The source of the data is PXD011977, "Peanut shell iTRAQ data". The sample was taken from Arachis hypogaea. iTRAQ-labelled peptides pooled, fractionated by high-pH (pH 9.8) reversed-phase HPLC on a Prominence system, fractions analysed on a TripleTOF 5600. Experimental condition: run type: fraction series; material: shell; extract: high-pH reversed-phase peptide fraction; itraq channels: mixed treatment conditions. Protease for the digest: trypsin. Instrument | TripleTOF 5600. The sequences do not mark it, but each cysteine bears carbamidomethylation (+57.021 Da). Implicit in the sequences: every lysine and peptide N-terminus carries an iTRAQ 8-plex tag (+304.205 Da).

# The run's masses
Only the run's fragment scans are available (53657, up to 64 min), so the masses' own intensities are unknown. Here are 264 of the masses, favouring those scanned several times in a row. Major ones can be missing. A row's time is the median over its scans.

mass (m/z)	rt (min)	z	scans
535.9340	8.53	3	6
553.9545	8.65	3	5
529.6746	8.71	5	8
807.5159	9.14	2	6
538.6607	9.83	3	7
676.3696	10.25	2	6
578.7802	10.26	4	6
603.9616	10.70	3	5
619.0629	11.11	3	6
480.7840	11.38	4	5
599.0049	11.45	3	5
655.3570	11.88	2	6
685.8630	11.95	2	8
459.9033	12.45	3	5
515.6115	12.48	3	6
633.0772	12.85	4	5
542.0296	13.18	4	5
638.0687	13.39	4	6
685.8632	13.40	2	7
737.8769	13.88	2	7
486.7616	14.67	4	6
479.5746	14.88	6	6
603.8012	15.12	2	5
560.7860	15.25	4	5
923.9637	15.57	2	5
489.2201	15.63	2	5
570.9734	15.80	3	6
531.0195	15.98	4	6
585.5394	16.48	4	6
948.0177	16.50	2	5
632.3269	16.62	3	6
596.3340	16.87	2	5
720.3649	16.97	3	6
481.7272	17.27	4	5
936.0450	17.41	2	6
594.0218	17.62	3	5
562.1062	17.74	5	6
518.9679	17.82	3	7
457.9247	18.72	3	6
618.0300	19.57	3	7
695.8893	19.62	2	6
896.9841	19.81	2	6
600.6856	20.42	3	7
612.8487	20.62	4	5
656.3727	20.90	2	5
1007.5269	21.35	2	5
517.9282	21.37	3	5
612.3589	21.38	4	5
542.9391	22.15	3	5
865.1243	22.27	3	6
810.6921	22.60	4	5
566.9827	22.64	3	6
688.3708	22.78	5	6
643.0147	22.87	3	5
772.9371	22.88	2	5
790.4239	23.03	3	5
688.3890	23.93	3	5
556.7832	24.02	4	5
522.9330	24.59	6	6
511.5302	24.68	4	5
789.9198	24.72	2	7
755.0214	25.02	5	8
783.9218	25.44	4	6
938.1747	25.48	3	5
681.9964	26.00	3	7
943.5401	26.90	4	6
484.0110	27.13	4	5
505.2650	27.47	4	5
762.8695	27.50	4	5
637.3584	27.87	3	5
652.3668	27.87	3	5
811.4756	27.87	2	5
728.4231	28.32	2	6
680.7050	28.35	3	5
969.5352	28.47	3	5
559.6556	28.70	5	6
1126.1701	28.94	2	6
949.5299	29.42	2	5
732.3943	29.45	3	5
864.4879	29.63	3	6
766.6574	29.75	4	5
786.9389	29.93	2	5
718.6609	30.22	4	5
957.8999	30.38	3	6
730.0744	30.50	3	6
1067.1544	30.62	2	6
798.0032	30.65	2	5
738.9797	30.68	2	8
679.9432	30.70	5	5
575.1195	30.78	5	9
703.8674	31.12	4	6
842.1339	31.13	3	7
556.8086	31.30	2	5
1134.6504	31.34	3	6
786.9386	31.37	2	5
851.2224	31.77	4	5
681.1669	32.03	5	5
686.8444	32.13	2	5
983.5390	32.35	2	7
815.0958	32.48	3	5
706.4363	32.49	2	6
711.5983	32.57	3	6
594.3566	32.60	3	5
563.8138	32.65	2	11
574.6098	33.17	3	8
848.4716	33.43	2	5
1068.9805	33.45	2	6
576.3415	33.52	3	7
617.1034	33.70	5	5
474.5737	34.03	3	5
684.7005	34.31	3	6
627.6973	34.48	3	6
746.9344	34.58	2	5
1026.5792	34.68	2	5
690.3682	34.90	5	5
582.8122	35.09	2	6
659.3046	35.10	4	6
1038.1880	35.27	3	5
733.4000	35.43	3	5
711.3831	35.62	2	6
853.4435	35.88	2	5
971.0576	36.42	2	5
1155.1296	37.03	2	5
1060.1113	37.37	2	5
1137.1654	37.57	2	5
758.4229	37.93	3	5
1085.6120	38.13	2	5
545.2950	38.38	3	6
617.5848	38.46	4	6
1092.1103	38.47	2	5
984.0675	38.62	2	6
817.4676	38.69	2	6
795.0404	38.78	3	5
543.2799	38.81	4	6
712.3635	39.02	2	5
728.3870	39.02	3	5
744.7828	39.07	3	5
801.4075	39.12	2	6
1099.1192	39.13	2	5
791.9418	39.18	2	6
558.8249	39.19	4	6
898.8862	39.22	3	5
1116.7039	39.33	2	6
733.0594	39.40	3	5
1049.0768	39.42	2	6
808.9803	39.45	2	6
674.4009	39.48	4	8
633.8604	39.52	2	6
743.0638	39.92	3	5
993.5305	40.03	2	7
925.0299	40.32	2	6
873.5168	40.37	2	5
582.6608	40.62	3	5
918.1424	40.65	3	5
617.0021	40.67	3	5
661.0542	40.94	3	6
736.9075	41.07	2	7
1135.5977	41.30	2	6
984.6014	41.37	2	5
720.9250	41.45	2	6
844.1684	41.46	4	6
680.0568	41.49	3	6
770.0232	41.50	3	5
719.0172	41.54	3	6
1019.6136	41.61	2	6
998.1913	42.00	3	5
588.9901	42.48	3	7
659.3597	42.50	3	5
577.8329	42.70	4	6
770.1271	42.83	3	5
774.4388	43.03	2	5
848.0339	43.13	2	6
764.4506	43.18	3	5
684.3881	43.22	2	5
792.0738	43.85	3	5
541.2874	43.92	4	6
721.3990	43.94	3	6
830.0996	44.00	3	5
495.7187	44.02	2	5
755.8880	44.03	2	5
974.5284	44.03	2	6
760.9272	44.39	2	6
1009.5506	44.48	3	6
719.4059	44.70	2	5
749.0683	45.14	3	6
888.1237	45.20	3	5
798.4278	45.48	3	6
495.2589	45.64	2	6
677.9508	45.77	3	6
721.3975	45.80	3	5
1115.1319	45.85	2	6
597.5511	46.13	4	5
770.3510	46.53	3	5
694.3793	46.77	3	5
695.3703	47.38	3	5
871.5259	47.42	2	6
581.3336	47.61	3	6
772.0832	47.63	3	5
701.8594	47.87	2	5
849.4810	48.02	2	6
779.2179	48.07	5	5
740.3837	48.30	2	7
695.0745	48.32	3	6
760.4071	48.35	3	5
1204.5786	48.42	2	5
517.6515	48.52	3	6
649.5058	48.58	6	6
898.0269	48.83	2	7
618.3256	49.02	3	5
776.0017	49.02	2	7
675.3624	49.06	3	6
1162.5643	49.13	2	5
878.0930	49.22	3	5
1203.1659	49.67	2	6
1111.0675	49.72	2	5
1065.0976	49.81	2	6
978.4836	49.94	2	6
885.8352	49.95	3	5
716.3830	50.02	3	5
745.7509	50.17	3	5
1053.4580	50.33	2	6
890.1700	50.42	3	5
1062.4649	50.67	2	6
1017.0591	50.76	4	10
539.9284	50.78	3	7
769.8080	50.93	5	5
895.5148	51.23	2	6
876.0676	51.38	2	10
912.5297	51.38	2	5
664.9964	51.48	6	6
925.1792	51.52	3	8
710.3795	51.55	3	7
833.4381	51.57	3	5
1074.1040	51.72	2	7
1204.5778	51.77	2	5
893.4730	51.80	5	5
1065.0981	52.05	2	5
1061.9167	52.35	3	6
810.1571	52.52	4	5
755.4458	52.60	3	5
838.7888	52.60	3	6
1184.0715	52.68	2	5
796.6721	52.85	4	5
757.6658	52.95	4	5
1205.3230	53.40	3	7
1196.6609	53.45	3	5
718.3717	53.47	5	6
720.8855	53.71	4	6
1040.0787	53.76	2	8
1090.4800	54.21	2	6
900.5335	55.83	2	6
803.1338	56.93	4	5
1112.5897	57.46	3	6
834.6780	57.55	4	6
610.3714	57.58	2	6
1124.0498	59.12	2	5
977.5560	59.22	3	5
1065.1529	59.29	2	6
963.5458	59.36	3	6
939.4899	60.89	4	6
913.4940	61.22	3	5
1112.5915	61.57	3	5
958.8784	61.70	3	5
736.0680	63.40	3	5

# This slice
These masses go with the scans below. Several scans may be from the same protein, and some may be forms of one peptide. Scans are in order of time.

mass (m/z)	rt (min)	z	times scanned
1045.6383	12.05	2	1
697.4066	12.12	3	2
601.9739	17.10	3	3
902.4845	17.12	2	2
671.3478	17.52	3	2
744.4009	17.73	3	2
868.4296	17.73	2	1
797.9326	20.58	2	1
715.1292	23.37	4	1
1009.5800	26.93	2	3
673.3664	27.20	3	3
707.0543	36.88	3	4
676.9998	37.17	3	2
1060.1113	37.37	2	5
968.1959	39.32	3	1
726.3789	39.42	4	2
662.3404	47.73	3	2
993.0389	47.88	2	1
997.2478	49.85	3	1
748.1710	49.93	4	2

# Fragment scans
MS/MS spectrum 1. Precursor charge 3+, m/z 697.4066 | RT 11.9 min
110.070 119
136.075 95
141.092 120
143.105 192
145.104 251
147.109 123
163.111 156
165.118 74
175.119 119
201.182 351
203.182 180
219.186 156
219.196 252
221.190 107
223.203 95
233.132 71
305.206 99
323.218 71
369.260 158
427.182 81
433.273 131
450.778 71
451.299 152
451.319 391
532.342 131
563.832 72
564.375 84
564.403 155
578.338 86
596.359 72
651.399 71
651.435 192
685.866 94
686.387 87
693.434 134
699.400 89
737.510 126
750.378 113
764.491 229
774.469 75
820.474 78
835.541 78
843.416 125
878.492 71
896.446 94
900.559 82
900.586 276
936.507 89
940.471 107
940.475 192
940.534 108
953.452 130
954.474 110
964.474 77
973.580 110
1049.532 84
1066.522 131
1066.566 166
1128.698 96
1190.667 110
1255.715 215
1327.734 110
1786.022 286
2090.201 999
Explained peaks:
- 136.075: imm Y
- 369.260: b1^2
- 427.182: internal PEEA
- 451.319: y1
- 563.832: b4^2
- 564.403: y2
- 693.434: y3
- 699.400: b7^2
- 737.510: b1
- 764.491: y4
- 820.474: b9^2
- 900.586: b2
- 1190.667: y8
- 1255.715: b5
Best hit: KYPEEAAELK (secure)

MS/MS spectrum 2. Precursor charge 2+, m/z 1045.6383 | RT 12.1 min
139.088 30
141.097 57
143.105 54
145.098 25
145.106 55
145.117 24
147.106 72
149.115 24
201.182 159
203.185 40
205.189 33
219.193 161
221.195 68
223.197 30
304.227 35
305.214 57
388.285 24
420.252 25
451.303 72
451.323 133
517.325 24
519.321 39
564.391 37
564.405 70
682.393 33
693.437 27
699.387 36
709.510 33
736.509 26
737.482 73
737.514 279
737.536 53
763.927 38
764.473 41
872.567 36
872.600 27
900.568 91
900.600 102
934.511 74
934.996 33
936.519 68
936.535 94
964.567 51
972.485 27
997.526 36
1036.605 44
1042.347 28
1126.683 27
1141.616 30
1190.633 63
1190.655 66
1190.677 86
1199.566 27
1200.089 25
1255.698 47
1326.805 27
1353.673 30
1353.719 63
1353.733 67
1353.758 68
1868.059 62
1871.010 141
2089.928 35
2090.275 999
Same neutral mass as scan 1, in a different charge state and at about the same time. Recurring here: that scan's b2, b5, b7^2, y1, y2, y3, y4 and y8.
Explained peaks:
- 305.214: tag ion
- 451.323: y1
- 564.405: y2
- 693.437: y3
- 699.387: b7^2
- 709.510: a1
- 737.514: b1
- 763.927: b8^2
- 764.473: y4
- 872.567: a2
- 900.568: b2
- 964.567: y6
- 1036.605: parent-18^2
- 1126.683: b4
- 1190.655: y8
- 1255.698: b5
- 1353.719: y9
Best hit: KYPEEAAELK (secure)

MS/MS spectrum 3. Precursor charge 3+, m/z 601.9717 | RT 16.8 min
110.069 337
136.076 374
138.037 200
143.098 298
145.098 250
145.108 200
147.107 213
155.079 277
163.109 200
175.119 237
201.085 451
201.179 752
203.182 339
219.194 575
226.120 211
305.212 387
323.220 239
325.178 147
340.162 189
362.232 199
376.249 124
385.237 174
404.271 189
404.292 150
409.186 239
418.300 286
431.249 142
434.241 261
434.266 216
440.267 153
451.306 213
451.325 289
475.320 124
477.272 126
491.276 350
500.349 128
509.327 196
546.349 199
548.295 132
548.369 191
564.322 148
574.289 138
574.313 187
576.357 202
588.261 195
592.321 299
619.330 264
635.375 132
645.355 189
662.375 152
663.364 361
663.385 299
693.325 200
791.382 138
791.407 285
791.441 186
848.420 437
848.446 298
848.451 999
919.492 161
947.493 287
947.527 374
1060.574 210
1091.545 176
Explained peaks:
- 201.085: y2-18
- 226.120: internal GPA
- 305.212: tag ion
- 491.276: b2
- 564.322: a3
- 574.313: b3-18
- 588.261: y7
- 592.321: b3
- 645.355: b4-18
- 663.364: b4
- 791.407: b5
- 848.446: b6
- 947.493: b7
- 1060.574: b8
Best hit: EGTAQGVLVGPAGGSEA (secure)

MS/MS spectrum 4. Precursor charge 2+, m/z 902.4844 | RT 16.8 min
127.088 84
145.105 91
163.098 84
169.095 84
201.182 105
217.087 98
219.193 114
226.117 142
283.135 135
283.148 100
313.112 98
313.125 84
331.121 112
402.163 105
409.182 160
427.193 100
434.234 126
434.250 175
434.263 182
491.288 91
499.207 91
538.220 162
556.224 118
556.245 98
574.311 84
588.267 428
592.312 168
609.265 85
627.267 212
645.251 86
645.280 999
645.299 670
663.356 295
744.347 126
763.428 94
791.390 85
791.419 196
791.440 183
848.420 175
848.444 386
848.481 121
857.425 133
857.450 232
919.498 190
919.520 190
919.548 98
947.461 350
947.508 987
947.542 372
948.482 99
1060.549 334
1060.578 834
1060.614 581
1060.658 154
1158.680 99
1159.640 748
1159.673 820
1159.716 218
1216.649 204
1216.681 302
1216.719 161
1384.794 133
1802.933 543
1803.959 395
The same neutral mass as scan 3, at another charge and at about the same time. Shared peaks include scan 3's b4, b5, b6, b7, b8 and y7.
Explained peaks:
- 169.095: internal PA
- 226.117: internal GPA
- 331.121: internal GGSE
- 402.163: y5-18
- 434.250: b1
- 574.311: b3-18
- 588.267: y7
- 627.267: y8-18
- 645.280: y8
- 663.356: b4
- 744.347: y9
- 763.428: a5
- 791.419: b5
- 848.444: b6
- 857.425: y10
- 947.508: b7
- 1060.578: b8
- 1159.673: b9
- 1216.681: b10
- 1384.794: b12
Best hit: EGTAQGVLVGPAGGSEA (secure)

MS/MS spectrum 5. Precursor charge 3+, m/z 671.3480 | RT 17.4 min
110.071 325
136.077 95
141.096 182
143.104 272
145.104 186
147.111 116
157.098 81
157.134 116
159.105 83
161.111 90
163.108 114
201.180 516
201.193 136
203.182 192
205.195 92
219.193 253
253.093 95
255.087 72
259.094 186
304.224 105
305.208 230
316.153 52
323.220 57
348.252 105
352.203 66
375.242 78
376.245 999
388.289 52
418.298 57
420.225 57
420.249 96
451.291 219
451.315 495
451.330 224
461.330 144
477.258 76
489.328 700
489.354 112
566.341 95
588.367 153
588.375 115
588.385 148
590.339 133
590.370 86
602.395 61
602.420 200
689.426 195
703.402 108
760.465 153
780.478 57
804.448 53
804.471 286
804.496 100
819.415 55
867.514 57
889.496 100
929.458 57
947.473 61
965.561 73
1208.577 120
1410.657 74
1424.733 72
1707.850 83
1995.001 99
Explained peaks:
- 110.071: imm H
- 348.252: a1
- 352.203: y3^2
- 376.245: b1
- 451.315: y1
- 461.330: a2
- 489.328: b2
- 588.375: y2
- 602.420: b3
- 703.402: y3
- 804.471: b5
- 929.458: y5-18
- 947.473: y5
- 1208.577: y7
- 1410.657: y9
Best hit: AIISDFNEDDHK (secure)

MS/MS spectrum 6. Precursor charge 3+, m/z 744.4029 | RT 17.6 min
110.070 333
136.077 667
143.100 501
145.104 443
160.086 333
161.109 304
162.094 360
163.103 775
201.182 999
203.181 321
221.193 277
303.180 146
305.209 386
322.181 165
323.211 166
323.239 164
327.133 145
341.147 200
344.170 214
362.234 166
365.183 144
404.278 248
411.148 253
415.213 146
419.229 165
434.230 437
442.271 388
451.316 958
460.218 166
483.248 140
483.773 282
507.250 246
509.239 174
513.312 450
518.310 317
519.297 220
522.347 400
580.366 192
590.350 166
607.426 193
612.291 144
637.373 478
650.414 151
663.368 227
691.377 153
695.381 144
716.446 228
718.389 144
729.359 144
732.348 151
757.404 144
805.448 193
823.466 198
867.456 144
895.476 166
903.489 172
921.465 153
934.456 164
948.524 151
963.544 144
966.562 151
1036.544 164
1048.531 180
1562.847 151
Explained peaks:
- 110.070: imm H
- 305.209: tag ion
- 434.230: b6^2
- 442.271: b1
- 451.316: y1
- 483.773: b7^2
- 513.312: b2
- 522.347: y2
- 637.373: y3
- 718.389: y10^2
- 805.448: y4-18
- 823.466: y4
- 867.456: b6
- 895.476: y14^2
- 948.524: b7-18
Best hit: HAPEGAVLEAEWN(deam)AK (secure)

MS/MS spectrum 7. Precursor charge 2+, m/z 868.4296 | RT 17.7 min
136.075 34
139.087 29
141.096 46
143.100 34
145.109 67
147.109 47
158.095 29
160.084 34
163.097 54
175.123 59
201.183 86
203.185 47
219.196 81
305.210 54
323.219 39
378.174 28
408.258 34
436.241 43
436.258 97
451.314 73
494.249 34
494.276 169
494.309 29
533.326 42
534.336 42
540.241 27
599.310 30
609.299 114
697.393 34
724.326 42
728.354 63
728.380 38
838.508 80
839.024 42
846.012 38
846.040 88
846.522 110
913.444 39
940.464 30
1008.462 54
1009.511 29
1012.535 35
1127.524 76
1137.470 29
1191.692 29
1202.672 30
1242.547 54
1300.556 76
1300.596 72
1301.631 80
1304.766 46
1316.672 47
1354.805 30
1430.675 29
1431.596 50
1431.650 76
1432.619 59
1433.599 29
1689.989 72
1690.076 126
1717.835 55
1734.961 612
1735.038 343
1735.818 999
Explained peaks:
- 136.075: imm Y
- 158.095: y1-17
- 305.210: tag ion
- 378.174: y3-17
- 408.258: a1
- 436.258: b1
- 494.276: y4
- 599.310: b2
- 609.299: y5
- 724.326: y6
- 728.354: b3
- 913.444: b5
- 1008.462: y9
- 1127.524: b7
- 1242.547: b8
- 1300.596: y11
- 1735.818: parent
Best hit: MYEANVDDVGYR (secure)

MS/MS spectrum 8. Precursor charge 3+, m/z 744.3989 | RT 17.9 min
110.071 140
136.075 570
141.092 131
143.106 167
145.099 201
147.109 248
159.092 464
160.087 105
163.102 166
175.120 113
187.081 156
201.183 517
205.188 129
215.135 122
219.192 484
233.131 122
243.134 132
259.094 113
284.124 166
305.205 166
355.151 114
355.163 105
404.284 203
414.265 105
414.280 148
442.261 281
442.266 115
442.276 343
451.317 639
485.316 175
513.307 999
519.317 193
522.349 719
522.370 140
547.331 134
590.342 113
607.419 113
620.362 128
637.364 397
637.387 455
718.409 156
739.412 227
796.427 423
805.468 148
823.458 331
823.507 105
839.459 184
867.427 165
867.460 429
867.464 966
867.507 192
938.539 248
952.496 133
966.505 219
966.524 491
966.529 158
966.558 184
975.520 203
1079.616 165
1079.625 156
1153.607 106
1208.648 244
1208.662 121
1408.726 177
Same precursor as scan 6 and at about the same time. Shared peaks include that scan's b1, b2, b6, y1, y2, y3 and y4.
Explained peaks:
- 110.071: imm H
- 159.092: imm W
- 243.134: internal LE
- 284.124: internal PEG
- 355.163: internal APEG
- 414.280: a1
- 442.276: b1
- 451.317: y1
- 485.316: a2
- 513.307: b2
- 522.349: y2
- 620.362: y3-17
- 637.387: y3
- 739.412: b4
- 796.427: b5
- 823.458: y4
- 867.464: b6
- 938.539: a7
- 952.496: y5
- 966.529: b7
- 1079.616: b8
- 1208.662: b9
- 1408.726: b11
Best hit: HAPEGAVLEAEWN(deam)AK (secure)

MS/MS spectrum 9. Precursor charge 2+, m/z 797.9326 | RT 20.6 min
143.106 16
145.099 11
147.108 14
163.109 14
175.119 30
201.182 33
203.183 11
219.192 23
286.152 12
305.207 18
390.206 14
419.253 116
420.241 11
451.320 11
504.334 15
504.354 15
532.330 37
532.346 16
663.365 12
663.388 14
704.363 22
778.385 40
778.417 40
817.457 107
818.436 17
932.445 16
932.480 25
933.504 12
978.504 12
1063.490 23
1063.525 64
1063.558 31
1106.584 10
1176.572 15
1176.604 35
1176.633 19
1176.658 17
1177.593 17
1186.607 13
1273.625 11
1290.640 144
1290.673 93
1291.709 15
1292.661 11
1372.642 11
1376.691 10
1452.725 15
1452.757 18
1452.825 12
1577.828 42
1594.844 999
Explained peaks:
- 175.119: y1
- 286.152: y3-17
- 390.206: y4
- 419.253: b1
- 504.354: a2
- 532.346: b2
- 663.388: b3
- 704.363: y7
- 778.417: b4
- 817.457: y8
- 932.480: y9
- 978.504: b6
- 1063.525: y10
- 1106.584: b7
- 1176.604: y11
- 1292.661: b9
- 1594.844: parent
Best hit: NIMDISQVSGAR (secure)

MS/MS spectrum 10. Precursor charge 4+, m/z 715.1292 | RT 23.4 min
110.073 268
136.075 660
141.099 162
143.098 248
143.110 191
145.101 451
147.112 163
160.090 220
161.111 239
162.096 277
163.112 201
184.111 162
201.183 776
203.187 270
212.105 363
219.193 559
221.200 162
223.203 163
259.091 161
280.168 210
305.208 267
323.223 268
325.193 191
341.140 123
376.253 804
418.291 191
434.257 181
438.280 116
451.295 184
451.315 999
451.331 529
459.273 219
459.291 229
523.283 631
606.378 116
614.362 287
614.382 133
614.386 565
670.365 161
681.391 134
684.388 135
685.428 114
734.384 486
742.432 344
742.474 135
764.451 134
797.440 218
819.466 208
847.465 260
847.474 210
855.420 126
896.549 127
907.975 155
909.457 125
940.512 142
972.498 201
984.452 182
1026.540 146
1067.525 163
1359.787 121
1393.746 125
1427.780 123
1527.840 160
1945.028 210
Explained peaks:
- 136.075: imm Y
- 376.253: b1
- 438.280: internal LRPA
- 451.315: y1
- 523.283: b2
- 614.382: y2
- 685.428: y3
- 734.384: b4
- 742.432: y4
- 819.466: a5
- 847.465: b5
- 896.549: b6-64
- 907.975: b14^2
- 972.498: b15^2
- 1026.540: y7-17
Best hit: AM(ox)PNILMLRPADGNETAGAYK (secure)

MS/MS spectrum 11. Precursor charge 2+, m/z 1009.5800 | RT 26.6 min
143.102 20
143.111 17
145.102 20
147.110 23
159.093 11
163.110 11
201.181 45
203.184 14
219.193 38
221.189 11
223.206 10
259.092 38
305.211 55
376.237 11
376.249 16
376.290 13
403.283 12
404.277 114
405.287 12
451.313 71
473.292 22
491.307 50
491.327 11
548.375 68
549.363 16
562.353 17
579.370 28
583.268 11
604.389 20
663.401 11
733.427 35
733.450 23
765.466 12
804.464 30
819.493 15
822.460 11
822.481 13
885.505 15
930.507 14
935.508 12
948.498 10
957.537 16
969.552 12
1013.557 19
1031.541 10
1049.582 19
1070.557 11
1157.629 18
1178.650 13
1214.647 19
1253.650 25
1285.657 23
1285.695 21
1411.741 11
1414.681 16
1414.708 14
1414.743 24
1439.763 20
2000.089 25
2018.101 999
Explained peaks:
- 159.093: imm W
- 305.211: tag ion
- 376.290: a1
- 404.277: b1
- 451.313: y1
- 491.307: b2
- 562.353: y2-17
- 579.370: y2
- 604.389: b3
- 733.450: b4
- 765.466: y3
- 804.464: b5
- 822.481: y4
- 930.507: b7-18
- 969.552: y5
- 1049.582: b8
- 1157.629: y7
- 1178.650: b9-18
- 1214.647: y8
- 1253.650: b10
- 1285.695: y9
- 1414.743: y10
- 1439.763: b11
Best hit: VSIEAGSTFGWQK (secure)

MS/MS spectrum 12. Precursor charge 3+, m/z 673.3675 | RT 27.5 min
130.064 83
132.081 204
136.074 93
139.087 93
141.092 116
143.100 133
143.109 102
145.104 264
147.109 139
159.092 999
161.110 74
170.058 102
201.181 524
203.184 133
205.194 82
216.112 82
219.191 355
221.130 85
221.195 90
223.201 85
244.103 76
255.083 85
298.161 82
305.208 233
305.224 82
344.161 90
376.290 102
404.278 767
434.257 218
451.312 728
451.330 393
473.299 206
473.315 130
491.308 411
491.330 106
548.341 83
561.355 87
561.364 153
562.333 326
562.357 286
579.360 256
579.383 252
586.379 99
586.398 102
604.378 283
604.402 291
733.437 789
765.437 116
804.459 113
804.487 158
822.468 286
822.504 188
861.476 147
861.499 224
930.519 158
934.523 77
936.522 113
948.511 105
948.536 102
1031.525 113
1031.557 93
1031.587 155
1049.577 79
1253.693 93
The same neutral mass as scan 11, at another charge. Recurring here: scan 11's b1, b2, b3, b4, b8, y1, y2 and y4.
Explained peaks:
- 159.092: imm W
- 376.290: a1
- 404.278: b1
- 451.312: y1
- 473.299: b2-18
- 491.308: b2
- 561.364: y2-18
- 562.357: y2-17
- 579.383: y2
- 586.379: b3-18
- 604.402: b3
- 733.437: b4
- 804.487: b5
- 822.468: y4
- 861.499: b6
- 930.519: b7-18
- 948.536: b7
- 1031.557: b8-18
- 1049.577: b8
Best hit: VSIEAGSTFGWQK (secure)

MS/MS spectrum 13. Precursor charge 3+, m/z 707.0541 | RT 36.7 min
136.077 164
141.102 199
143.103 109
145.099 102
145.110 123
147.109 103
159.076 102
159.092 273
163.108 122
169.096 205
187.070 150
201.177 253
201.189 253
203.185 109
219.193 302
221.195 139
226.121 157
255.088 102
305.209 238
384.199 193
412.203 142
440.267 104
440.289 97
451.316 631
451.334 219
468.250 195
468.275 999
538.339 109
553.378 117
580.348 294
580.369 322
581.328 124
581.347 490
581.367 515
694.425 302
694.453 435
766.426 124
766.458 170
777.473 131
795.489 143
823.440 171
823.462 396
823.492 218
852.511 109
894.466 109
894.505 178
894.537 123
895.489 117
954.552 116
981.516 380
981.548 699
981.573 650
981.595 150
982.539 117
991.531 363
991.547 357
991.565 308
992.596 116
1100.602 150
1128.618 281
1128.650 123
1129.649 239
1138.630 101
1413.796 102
Explained peaks:
- 136.077: imm Y
- 141.102: internal PA-28
- 159.076: internal TG
- 159.092: imm W
- 169.096: internal PA
- 187.070: internal GE
- 440.289: a1
- 451.316: y1
- 468.275: b1
- 580.369: y2
- 581.367: b2
- 694.453: b3
- 766.426: y3
- 777.473: b4-18
- 795.489: b4
- 823.462: y4
- 852.511: b5
- 894.505: y5
- 981.548: b6
- 991.547: y6
- 1128.618: b7
- 1138.630: y7
Best hit: YIITGEFPAGWEK (secure)

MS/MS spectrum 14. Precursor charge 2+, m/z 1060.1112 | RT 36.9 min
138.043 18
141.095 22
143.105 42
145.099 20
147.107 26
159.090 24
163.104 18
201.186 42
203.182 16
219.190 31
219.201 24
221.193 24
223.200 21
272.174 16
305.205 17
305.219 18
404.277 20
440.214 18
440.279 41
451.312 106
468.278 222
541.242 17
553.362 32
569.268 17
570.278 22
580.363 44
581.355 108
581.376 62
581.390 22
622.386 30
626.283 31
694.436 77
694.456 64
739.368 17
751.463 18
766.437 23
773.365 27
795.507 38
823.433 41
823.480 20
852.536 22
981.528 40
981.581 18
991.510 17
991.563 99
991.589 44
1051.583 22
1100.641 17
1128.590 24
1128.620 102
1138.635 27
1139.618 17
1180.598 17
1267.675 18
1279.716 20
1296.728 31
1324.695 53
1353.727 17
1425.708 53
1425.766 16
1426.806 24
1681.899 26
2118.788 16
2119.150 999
Same neutral mass as scan 13, at another charge and at about the same time. The peaks in common include that scan's b3, b4, b7, y1, y2, y3, y6 and y7.
Explained peaks:
- 159.090: imm W
- 440.279: a1
- 451.312: y1
- 468.278: b1
- 541.242: internal PAGWE
- 553.362: a2
- 580.363: y2
- 581.355: b2
- 694.436: b3
- 766.437: y3
- 795.507: b4
- 991.563: y6
- 1051.583: parent-17^2
- 1100.641: a7
- 1128.620: b7
- 1138.635: y7
- 1267.675: y8
- 1296.728: b9
- 1324.695: y9
- 1353.727: b10
- 1425.708: y10
Best hit: YIITGEFPAGWEK (secure)

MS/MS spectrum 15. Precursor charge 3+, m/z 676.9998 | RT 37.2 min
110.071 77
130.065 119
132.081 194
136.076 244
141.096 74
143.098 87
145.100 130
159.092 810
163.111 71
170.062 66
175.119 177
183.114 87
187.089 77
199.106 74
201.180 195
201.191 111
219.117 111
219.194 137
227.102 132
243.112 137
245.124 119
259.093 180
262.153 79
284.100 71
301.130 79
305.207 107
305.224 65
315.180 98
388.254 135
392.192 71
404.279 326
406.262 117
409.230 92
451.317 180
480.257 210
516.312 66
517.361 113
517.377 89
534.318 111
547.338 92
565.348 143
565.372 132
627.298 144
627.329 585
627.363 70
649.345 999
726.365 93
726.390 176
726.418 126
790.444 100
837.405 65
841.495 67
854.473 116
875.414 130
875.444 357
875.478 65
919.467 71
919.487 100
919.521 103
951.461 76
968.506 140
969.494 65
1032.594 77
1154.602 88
Explained peaks:
- 159.092: imm W
- 175.119: y1
- 199.106: internal PE-28
- 227.102: internal PE
- 243.112: internal NQ
- 245.124: y2-17
- 262.153: y2
- 301.130: internal WN
- 392.192: y3-17
- 406.262: b1
- 480.257: y4
- 516.312: b2-18
- 534.318: b2
- 627.329: y5
- 649.345: b3
- 726.390: y6
- 875.444: b5
- 951.461: y8-17
- 968.506: y8
Best hit: TQDPEWNQVFAFSR (secure)

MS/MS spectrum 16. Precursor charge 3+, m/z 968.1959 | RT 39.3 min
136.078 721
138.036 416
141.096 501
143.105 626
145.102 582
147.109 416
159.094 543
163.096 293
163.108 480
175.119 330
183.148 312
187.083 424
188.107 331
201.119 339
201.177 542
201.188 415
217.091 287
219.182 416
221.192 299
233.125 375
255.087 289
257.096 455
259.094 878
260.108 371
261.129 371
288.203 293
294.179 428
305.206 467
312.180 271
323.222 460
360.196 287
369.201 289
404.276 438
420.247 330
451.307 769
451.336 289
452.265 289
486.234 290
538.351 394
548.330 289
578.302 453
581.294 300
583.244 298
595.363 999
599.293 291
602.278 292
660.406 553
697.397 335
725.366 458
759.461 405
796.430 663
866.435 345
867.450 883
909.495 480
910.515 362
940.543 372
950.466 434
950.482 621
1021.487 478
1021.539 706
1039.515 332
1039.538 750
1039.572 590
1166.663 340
Explained peaks:
- 159.094: imm W
- 420.247: b1
- 538.351: y2
- 578.302: b3
- 595.363: y3
- 725.366: b4
- 867.450: b6
- 909.495: y5
- 950.482: b7-18
- 1021.539: b8-18
- 1039.538: b8
- 1166.663: y8
Best hit: DSAFAATAPLTASEVTGVWQGSK (probable)

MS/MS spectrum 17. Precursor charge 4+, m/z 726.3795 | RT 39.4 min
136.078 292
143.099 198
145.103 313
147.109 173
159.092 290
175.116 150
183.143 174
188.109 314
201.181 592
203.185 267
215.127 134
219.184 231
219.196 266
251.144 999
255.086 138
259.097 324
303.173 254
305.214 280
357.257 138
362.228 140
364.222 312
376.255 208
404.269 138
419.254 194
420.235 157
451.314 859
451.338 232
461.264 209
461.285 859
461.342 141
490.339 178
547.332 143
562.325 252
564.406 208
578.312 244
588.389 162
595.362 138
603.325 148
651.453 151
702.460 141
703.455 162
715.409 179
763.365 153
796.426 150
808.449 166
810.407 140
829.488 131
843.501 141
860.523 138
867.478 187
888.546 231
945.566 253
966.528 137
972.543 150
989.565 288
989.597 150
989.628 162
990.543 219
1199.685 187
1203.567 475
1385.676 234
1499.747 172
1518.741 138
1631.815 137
Explained peaks:
- 159.092: imm W
- 420.235: b1
- 451.314: y1
- 578.312: b3
- 595.362: y3
- 796.426: b5
- 990.543: y6-18
Best hit: DSAFAATAPLTASEVTGVWQGSK (uncertain)

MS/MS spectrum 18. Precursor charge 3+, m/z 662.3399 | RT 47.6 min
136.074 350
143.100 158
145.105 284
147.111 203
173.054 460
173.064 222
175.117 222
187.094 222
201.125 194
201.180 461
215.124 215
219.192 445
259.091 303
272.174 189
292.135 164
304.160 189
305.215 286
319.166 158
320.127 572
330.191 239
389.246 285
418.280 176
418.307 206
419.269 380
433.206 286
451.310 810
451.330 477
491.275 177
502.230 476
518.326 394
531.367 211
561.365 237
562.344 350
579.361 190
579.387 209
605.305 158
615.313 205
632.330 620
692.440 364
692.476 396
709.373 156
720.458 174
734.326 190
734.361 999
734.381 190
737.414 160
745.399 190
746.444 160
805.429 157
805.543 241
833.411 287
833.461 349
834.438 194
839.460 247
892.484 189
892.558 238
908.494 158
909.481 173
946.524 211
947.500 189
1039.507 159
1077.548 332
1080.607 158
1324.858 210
Explained peaks:
- 136.074: imm Y
- 175.117: y1
- 389.246: y3
- 491.275: b2
- 605.305: b3
- 615.313: y6-17
- 632.330: y6
- 734.361: b4
- 805.429: a5
- 833.411: b5
- 908.494: y8
- 946.524: b6
- 1039.507: y9
- 1077.548: b7
Best hit: DANEVLMYLGADTLR (secure)

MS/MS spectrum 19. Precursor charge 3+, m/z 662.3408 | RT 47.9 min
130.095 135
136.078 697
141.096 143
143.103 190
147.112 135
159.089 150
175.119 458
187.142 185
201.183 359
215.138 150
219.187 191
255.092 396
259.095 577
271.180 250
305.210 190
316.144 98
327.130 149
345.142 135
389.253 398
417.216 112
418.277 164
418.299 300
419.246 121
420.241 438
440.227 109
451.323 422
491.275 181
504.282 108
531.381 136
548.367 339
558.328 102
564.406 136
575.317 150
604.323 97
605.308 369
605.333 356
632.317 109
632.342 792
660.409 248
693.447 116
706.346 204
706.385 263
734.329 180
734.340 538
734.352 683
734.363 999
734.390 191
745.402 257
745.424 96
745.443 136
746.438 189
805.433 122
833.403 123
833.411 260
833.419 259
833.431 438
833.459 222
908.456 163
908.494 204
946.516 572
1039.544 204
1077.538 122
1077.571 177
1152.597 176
The same precursor as scan 18 and at about the same time. Shared peaks include that scan's b4, b5, b6, b7, y1, y3, y6 and y8.
Explained peaks:
- 136.078: imm Y
- 175.119: y1
- 215.138: internal TL
- 271.180: y2-17
- 345.142: internal GADT
- 389.253: y3
- 420.241: b1
- 491.275: b2
- 504.282: y4
- 575.317: y5
- 605.308: b3
- 632.342: y6
- 734.363: b4
- 745.424: y7
- 833.431: b5
- 908.494: y8
- 946.516: b6
- 1039.544: y9
- 1077.571: b7
- 1152.597: y10
Best hit: DANEVLMYLGADTLR (secure)

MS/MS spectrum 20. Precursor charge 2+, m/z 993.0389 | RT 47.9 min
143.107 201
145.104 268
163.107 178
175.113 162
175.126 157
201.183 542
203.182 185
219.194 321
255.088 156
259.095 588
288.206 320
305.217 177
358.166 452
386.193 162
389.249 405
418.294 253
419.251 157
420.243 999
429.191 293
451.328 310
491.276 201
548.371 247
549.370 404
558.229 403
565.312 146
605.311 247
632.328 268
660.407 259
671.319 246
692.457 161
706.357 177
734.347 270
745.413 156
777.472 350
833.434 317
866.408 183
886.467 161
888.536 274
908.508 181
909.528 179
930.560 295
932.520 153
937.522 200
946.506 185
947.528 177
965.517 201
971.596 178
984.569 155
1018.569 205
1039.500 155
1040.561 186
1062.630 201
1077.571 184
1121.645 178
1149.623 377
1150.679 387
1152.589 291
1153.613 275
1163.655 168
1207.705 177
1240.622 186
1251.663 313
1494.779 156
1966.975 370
Same neutral mass as scan 19, at another charge and at about the same time. Shared peaks include scan 19's b3, b5, b6, b7, y3, y6, y7 and y10.
Explained peaks:
- 288.206: y2
- 389.249: y3
- 420.243: b1
- 491.276: b2
- 605.311: b3
- 632.328: y6
- 745.413: y7
- 833.434: b5
- 946.506: b6
- 1077.571: b7
- 1152.589: y10
- 1240.622: b8
- 1251.663: y11
- 1494.779: y13
Best hit: DANEVLMYLGADTLR (secure)

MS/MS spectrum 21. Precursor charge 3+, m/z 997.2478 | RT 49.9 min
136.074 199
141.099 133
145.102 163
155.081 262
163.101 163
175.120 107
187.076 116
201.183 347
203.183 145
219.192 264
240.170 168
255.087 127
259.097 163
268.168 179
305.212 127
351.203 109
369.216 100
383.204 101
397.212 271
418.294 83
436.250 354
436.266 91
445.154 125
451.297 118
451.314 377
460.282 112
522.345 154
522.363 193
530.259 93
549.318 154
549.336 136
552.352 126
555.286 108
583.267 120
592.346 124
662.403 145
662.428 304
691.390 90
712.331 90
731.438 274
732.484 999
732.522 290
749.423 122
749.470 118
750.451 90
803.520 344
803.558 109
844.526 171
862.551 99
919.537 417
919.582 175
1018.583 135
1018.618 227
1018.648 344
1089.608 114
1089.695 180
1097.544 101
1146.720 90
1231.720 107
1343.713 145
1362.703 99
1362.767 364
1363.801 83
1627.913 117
Explained peaks:
- 305.212: tag ion
- 436.250: b1
- 445.154: internal EGEE
- 451.314: y1
- 522.363: y2
- 549.336: b2
- 583.267: internal PGIEGE
- 662.428: b3
- 731.438: b4-18
- 732.484: y4
- 803.520: y5
- 844.526: b5-18
- 862.551: b5
- 1018.618: b7
- 1231.720: y9
- 1343.713: y10-17
- 1362.767: b11
- 1627.913: y13
Best hit: MLLSLGVAGSEPGIEGEEIAPLAK (probable)

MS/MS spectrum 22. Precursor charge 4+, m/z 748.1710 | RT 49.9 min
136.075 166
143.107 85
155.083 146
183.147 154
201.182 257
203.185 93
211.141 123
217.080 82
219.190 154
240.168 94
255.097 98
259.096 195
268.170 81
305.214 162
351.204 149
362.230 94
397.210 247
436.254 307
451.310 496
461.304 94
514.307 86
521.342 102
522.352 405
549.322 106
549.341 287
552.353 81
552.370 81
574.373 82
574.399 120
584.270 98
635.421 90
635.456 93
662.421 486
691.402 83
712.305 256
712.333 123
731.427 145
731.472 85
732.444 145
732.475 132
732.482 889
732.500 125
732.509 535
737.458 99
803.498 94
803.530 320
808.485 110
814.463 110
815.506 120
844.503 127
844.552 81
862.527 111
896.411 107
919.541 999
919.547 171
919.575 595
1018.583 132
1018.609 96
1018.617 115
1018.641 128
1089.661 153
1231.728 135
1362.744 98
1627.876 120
Same neutral mass as scan 21, in a different charge state and at about the same time. Shared peaks include scan 21's b3, b7, b11, y1, y2, y4, y5 and y9.
Explained peaks:
- 305.214: tag ion
- 397.210: internal EPGI
- 436.254: b1
- 451.310: y1
- 521.342: a2
- 522.352: y2
- 549.341: b2
- 662.421: b3
- 732.500: y4
- 803.530: y5
- 814.463: y13^2
- 862.527: b5
- 919.547: b6
- 1018.617: b7
- 1089.661: b8
- 1231.728: y9
- 1362.744: b11
Best hit: MLLSLGVAGSEPGIEGEEIAPLAK (secure)

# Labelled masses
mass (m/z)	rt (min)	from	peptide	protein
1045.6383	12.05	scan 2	KYPEEAAELK	transketolase (A0A444XUY6)
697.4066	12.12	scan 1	KYPEEAAELK	transketolase (A0A444XUY6)
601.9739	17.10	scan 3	EGTAQGVLVGPAGGSEA	Prefoldin subunit 2 (A0A445CHA5)
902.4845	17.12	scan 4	EGTAQGVLVGPAGGSEA	Prefoldin subunit 2 (A0A445CHA5)
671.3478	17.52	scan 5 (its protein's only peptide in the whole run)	AIISDFNEDDHK	CS domain-containing protein (A0A445BSD7) (rests on one peptide)
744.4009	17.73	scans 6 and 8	HAPEGAVLEAEWN(deam)AK	transketolase (A0A444XUY6)
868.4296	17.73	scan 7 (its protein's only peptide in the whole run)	MYEANVDDVGYR	Ig-like domain-containing protein (A0A445DUH8) (rests on one peptide)
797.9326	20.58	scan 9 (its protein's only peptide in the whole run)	NIMDISQVSGAR	K Homology domain-containing protein (A0A444XRP0) (rests on one peptide)
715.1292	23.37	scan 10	AM(ox)PNILMLRPADGNETAGAYK	transketolase (A0A444XUY6)
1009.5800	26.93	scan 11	VSIEAGSTFGWQK	transketolase (A0A444XUY6)
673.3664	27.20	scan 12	VSIEAGSTFGWQK	transketolase (A0A444XUY6)
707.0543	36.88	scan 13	YIITGEFPAGWEK	transketolase (A0A444XUY6)
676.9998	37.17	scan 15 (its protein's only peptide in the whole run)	TQDPEWNQVFAFSR	C2 domain-containing protein (A0A445EJ13) (rests on one peptide)
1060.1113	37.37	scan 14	YIITGEFPAGWEK	transketolase (A0A444XUY6)
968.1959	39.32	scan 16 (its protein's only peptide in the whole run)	DSAFAATAPLTASEVTGVWQGSK	Uncharacterized protein (A0A445BFQ9) (rests on one peptide)
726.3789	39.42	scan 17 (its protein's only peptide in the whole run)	DSAFAATAPLTASEVTGVWQGSK (uncertain)	Uncharacterized protein (A0A445BFQ9), if the peptide is right (rests on one peptide)
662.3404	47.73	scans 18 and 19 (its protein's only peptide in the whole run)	DANEVLMYLGADTLR	SF4 helicase domain-containing protein (A0A444ZBK6) (rests on one peptide)
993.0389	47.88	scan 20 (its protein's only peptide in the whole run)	DANEVLMYLGADTLR	SF4 helicase domain-containing protein (A0A444ZBK6) (rests on one peptide)
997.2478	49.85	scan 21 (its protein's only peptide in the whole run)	MLLSLGVAGSEPGIEGEEIAPLAK	Starch synthase, chloroplastic/amyloplastic (A0A6B9VB09) (rests on one peptide)
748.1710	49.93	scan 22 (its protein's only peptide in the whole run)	MLLSLGVAGSEPGIEGEEIAPLAK	Starch synthase, chloroplastic/amyloplastic (A0A6B9VB09) (rests on one peptide)

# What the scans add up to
- Scans 1, 2, 6, 8, 10, 11, 12, 13 and 14: 5 peptides of transketolase (Ahy_B09g099515, A0A444XUY6). These scans cover residues 396-410, 417-439, 582-602 and 707-719 of its 761 residues.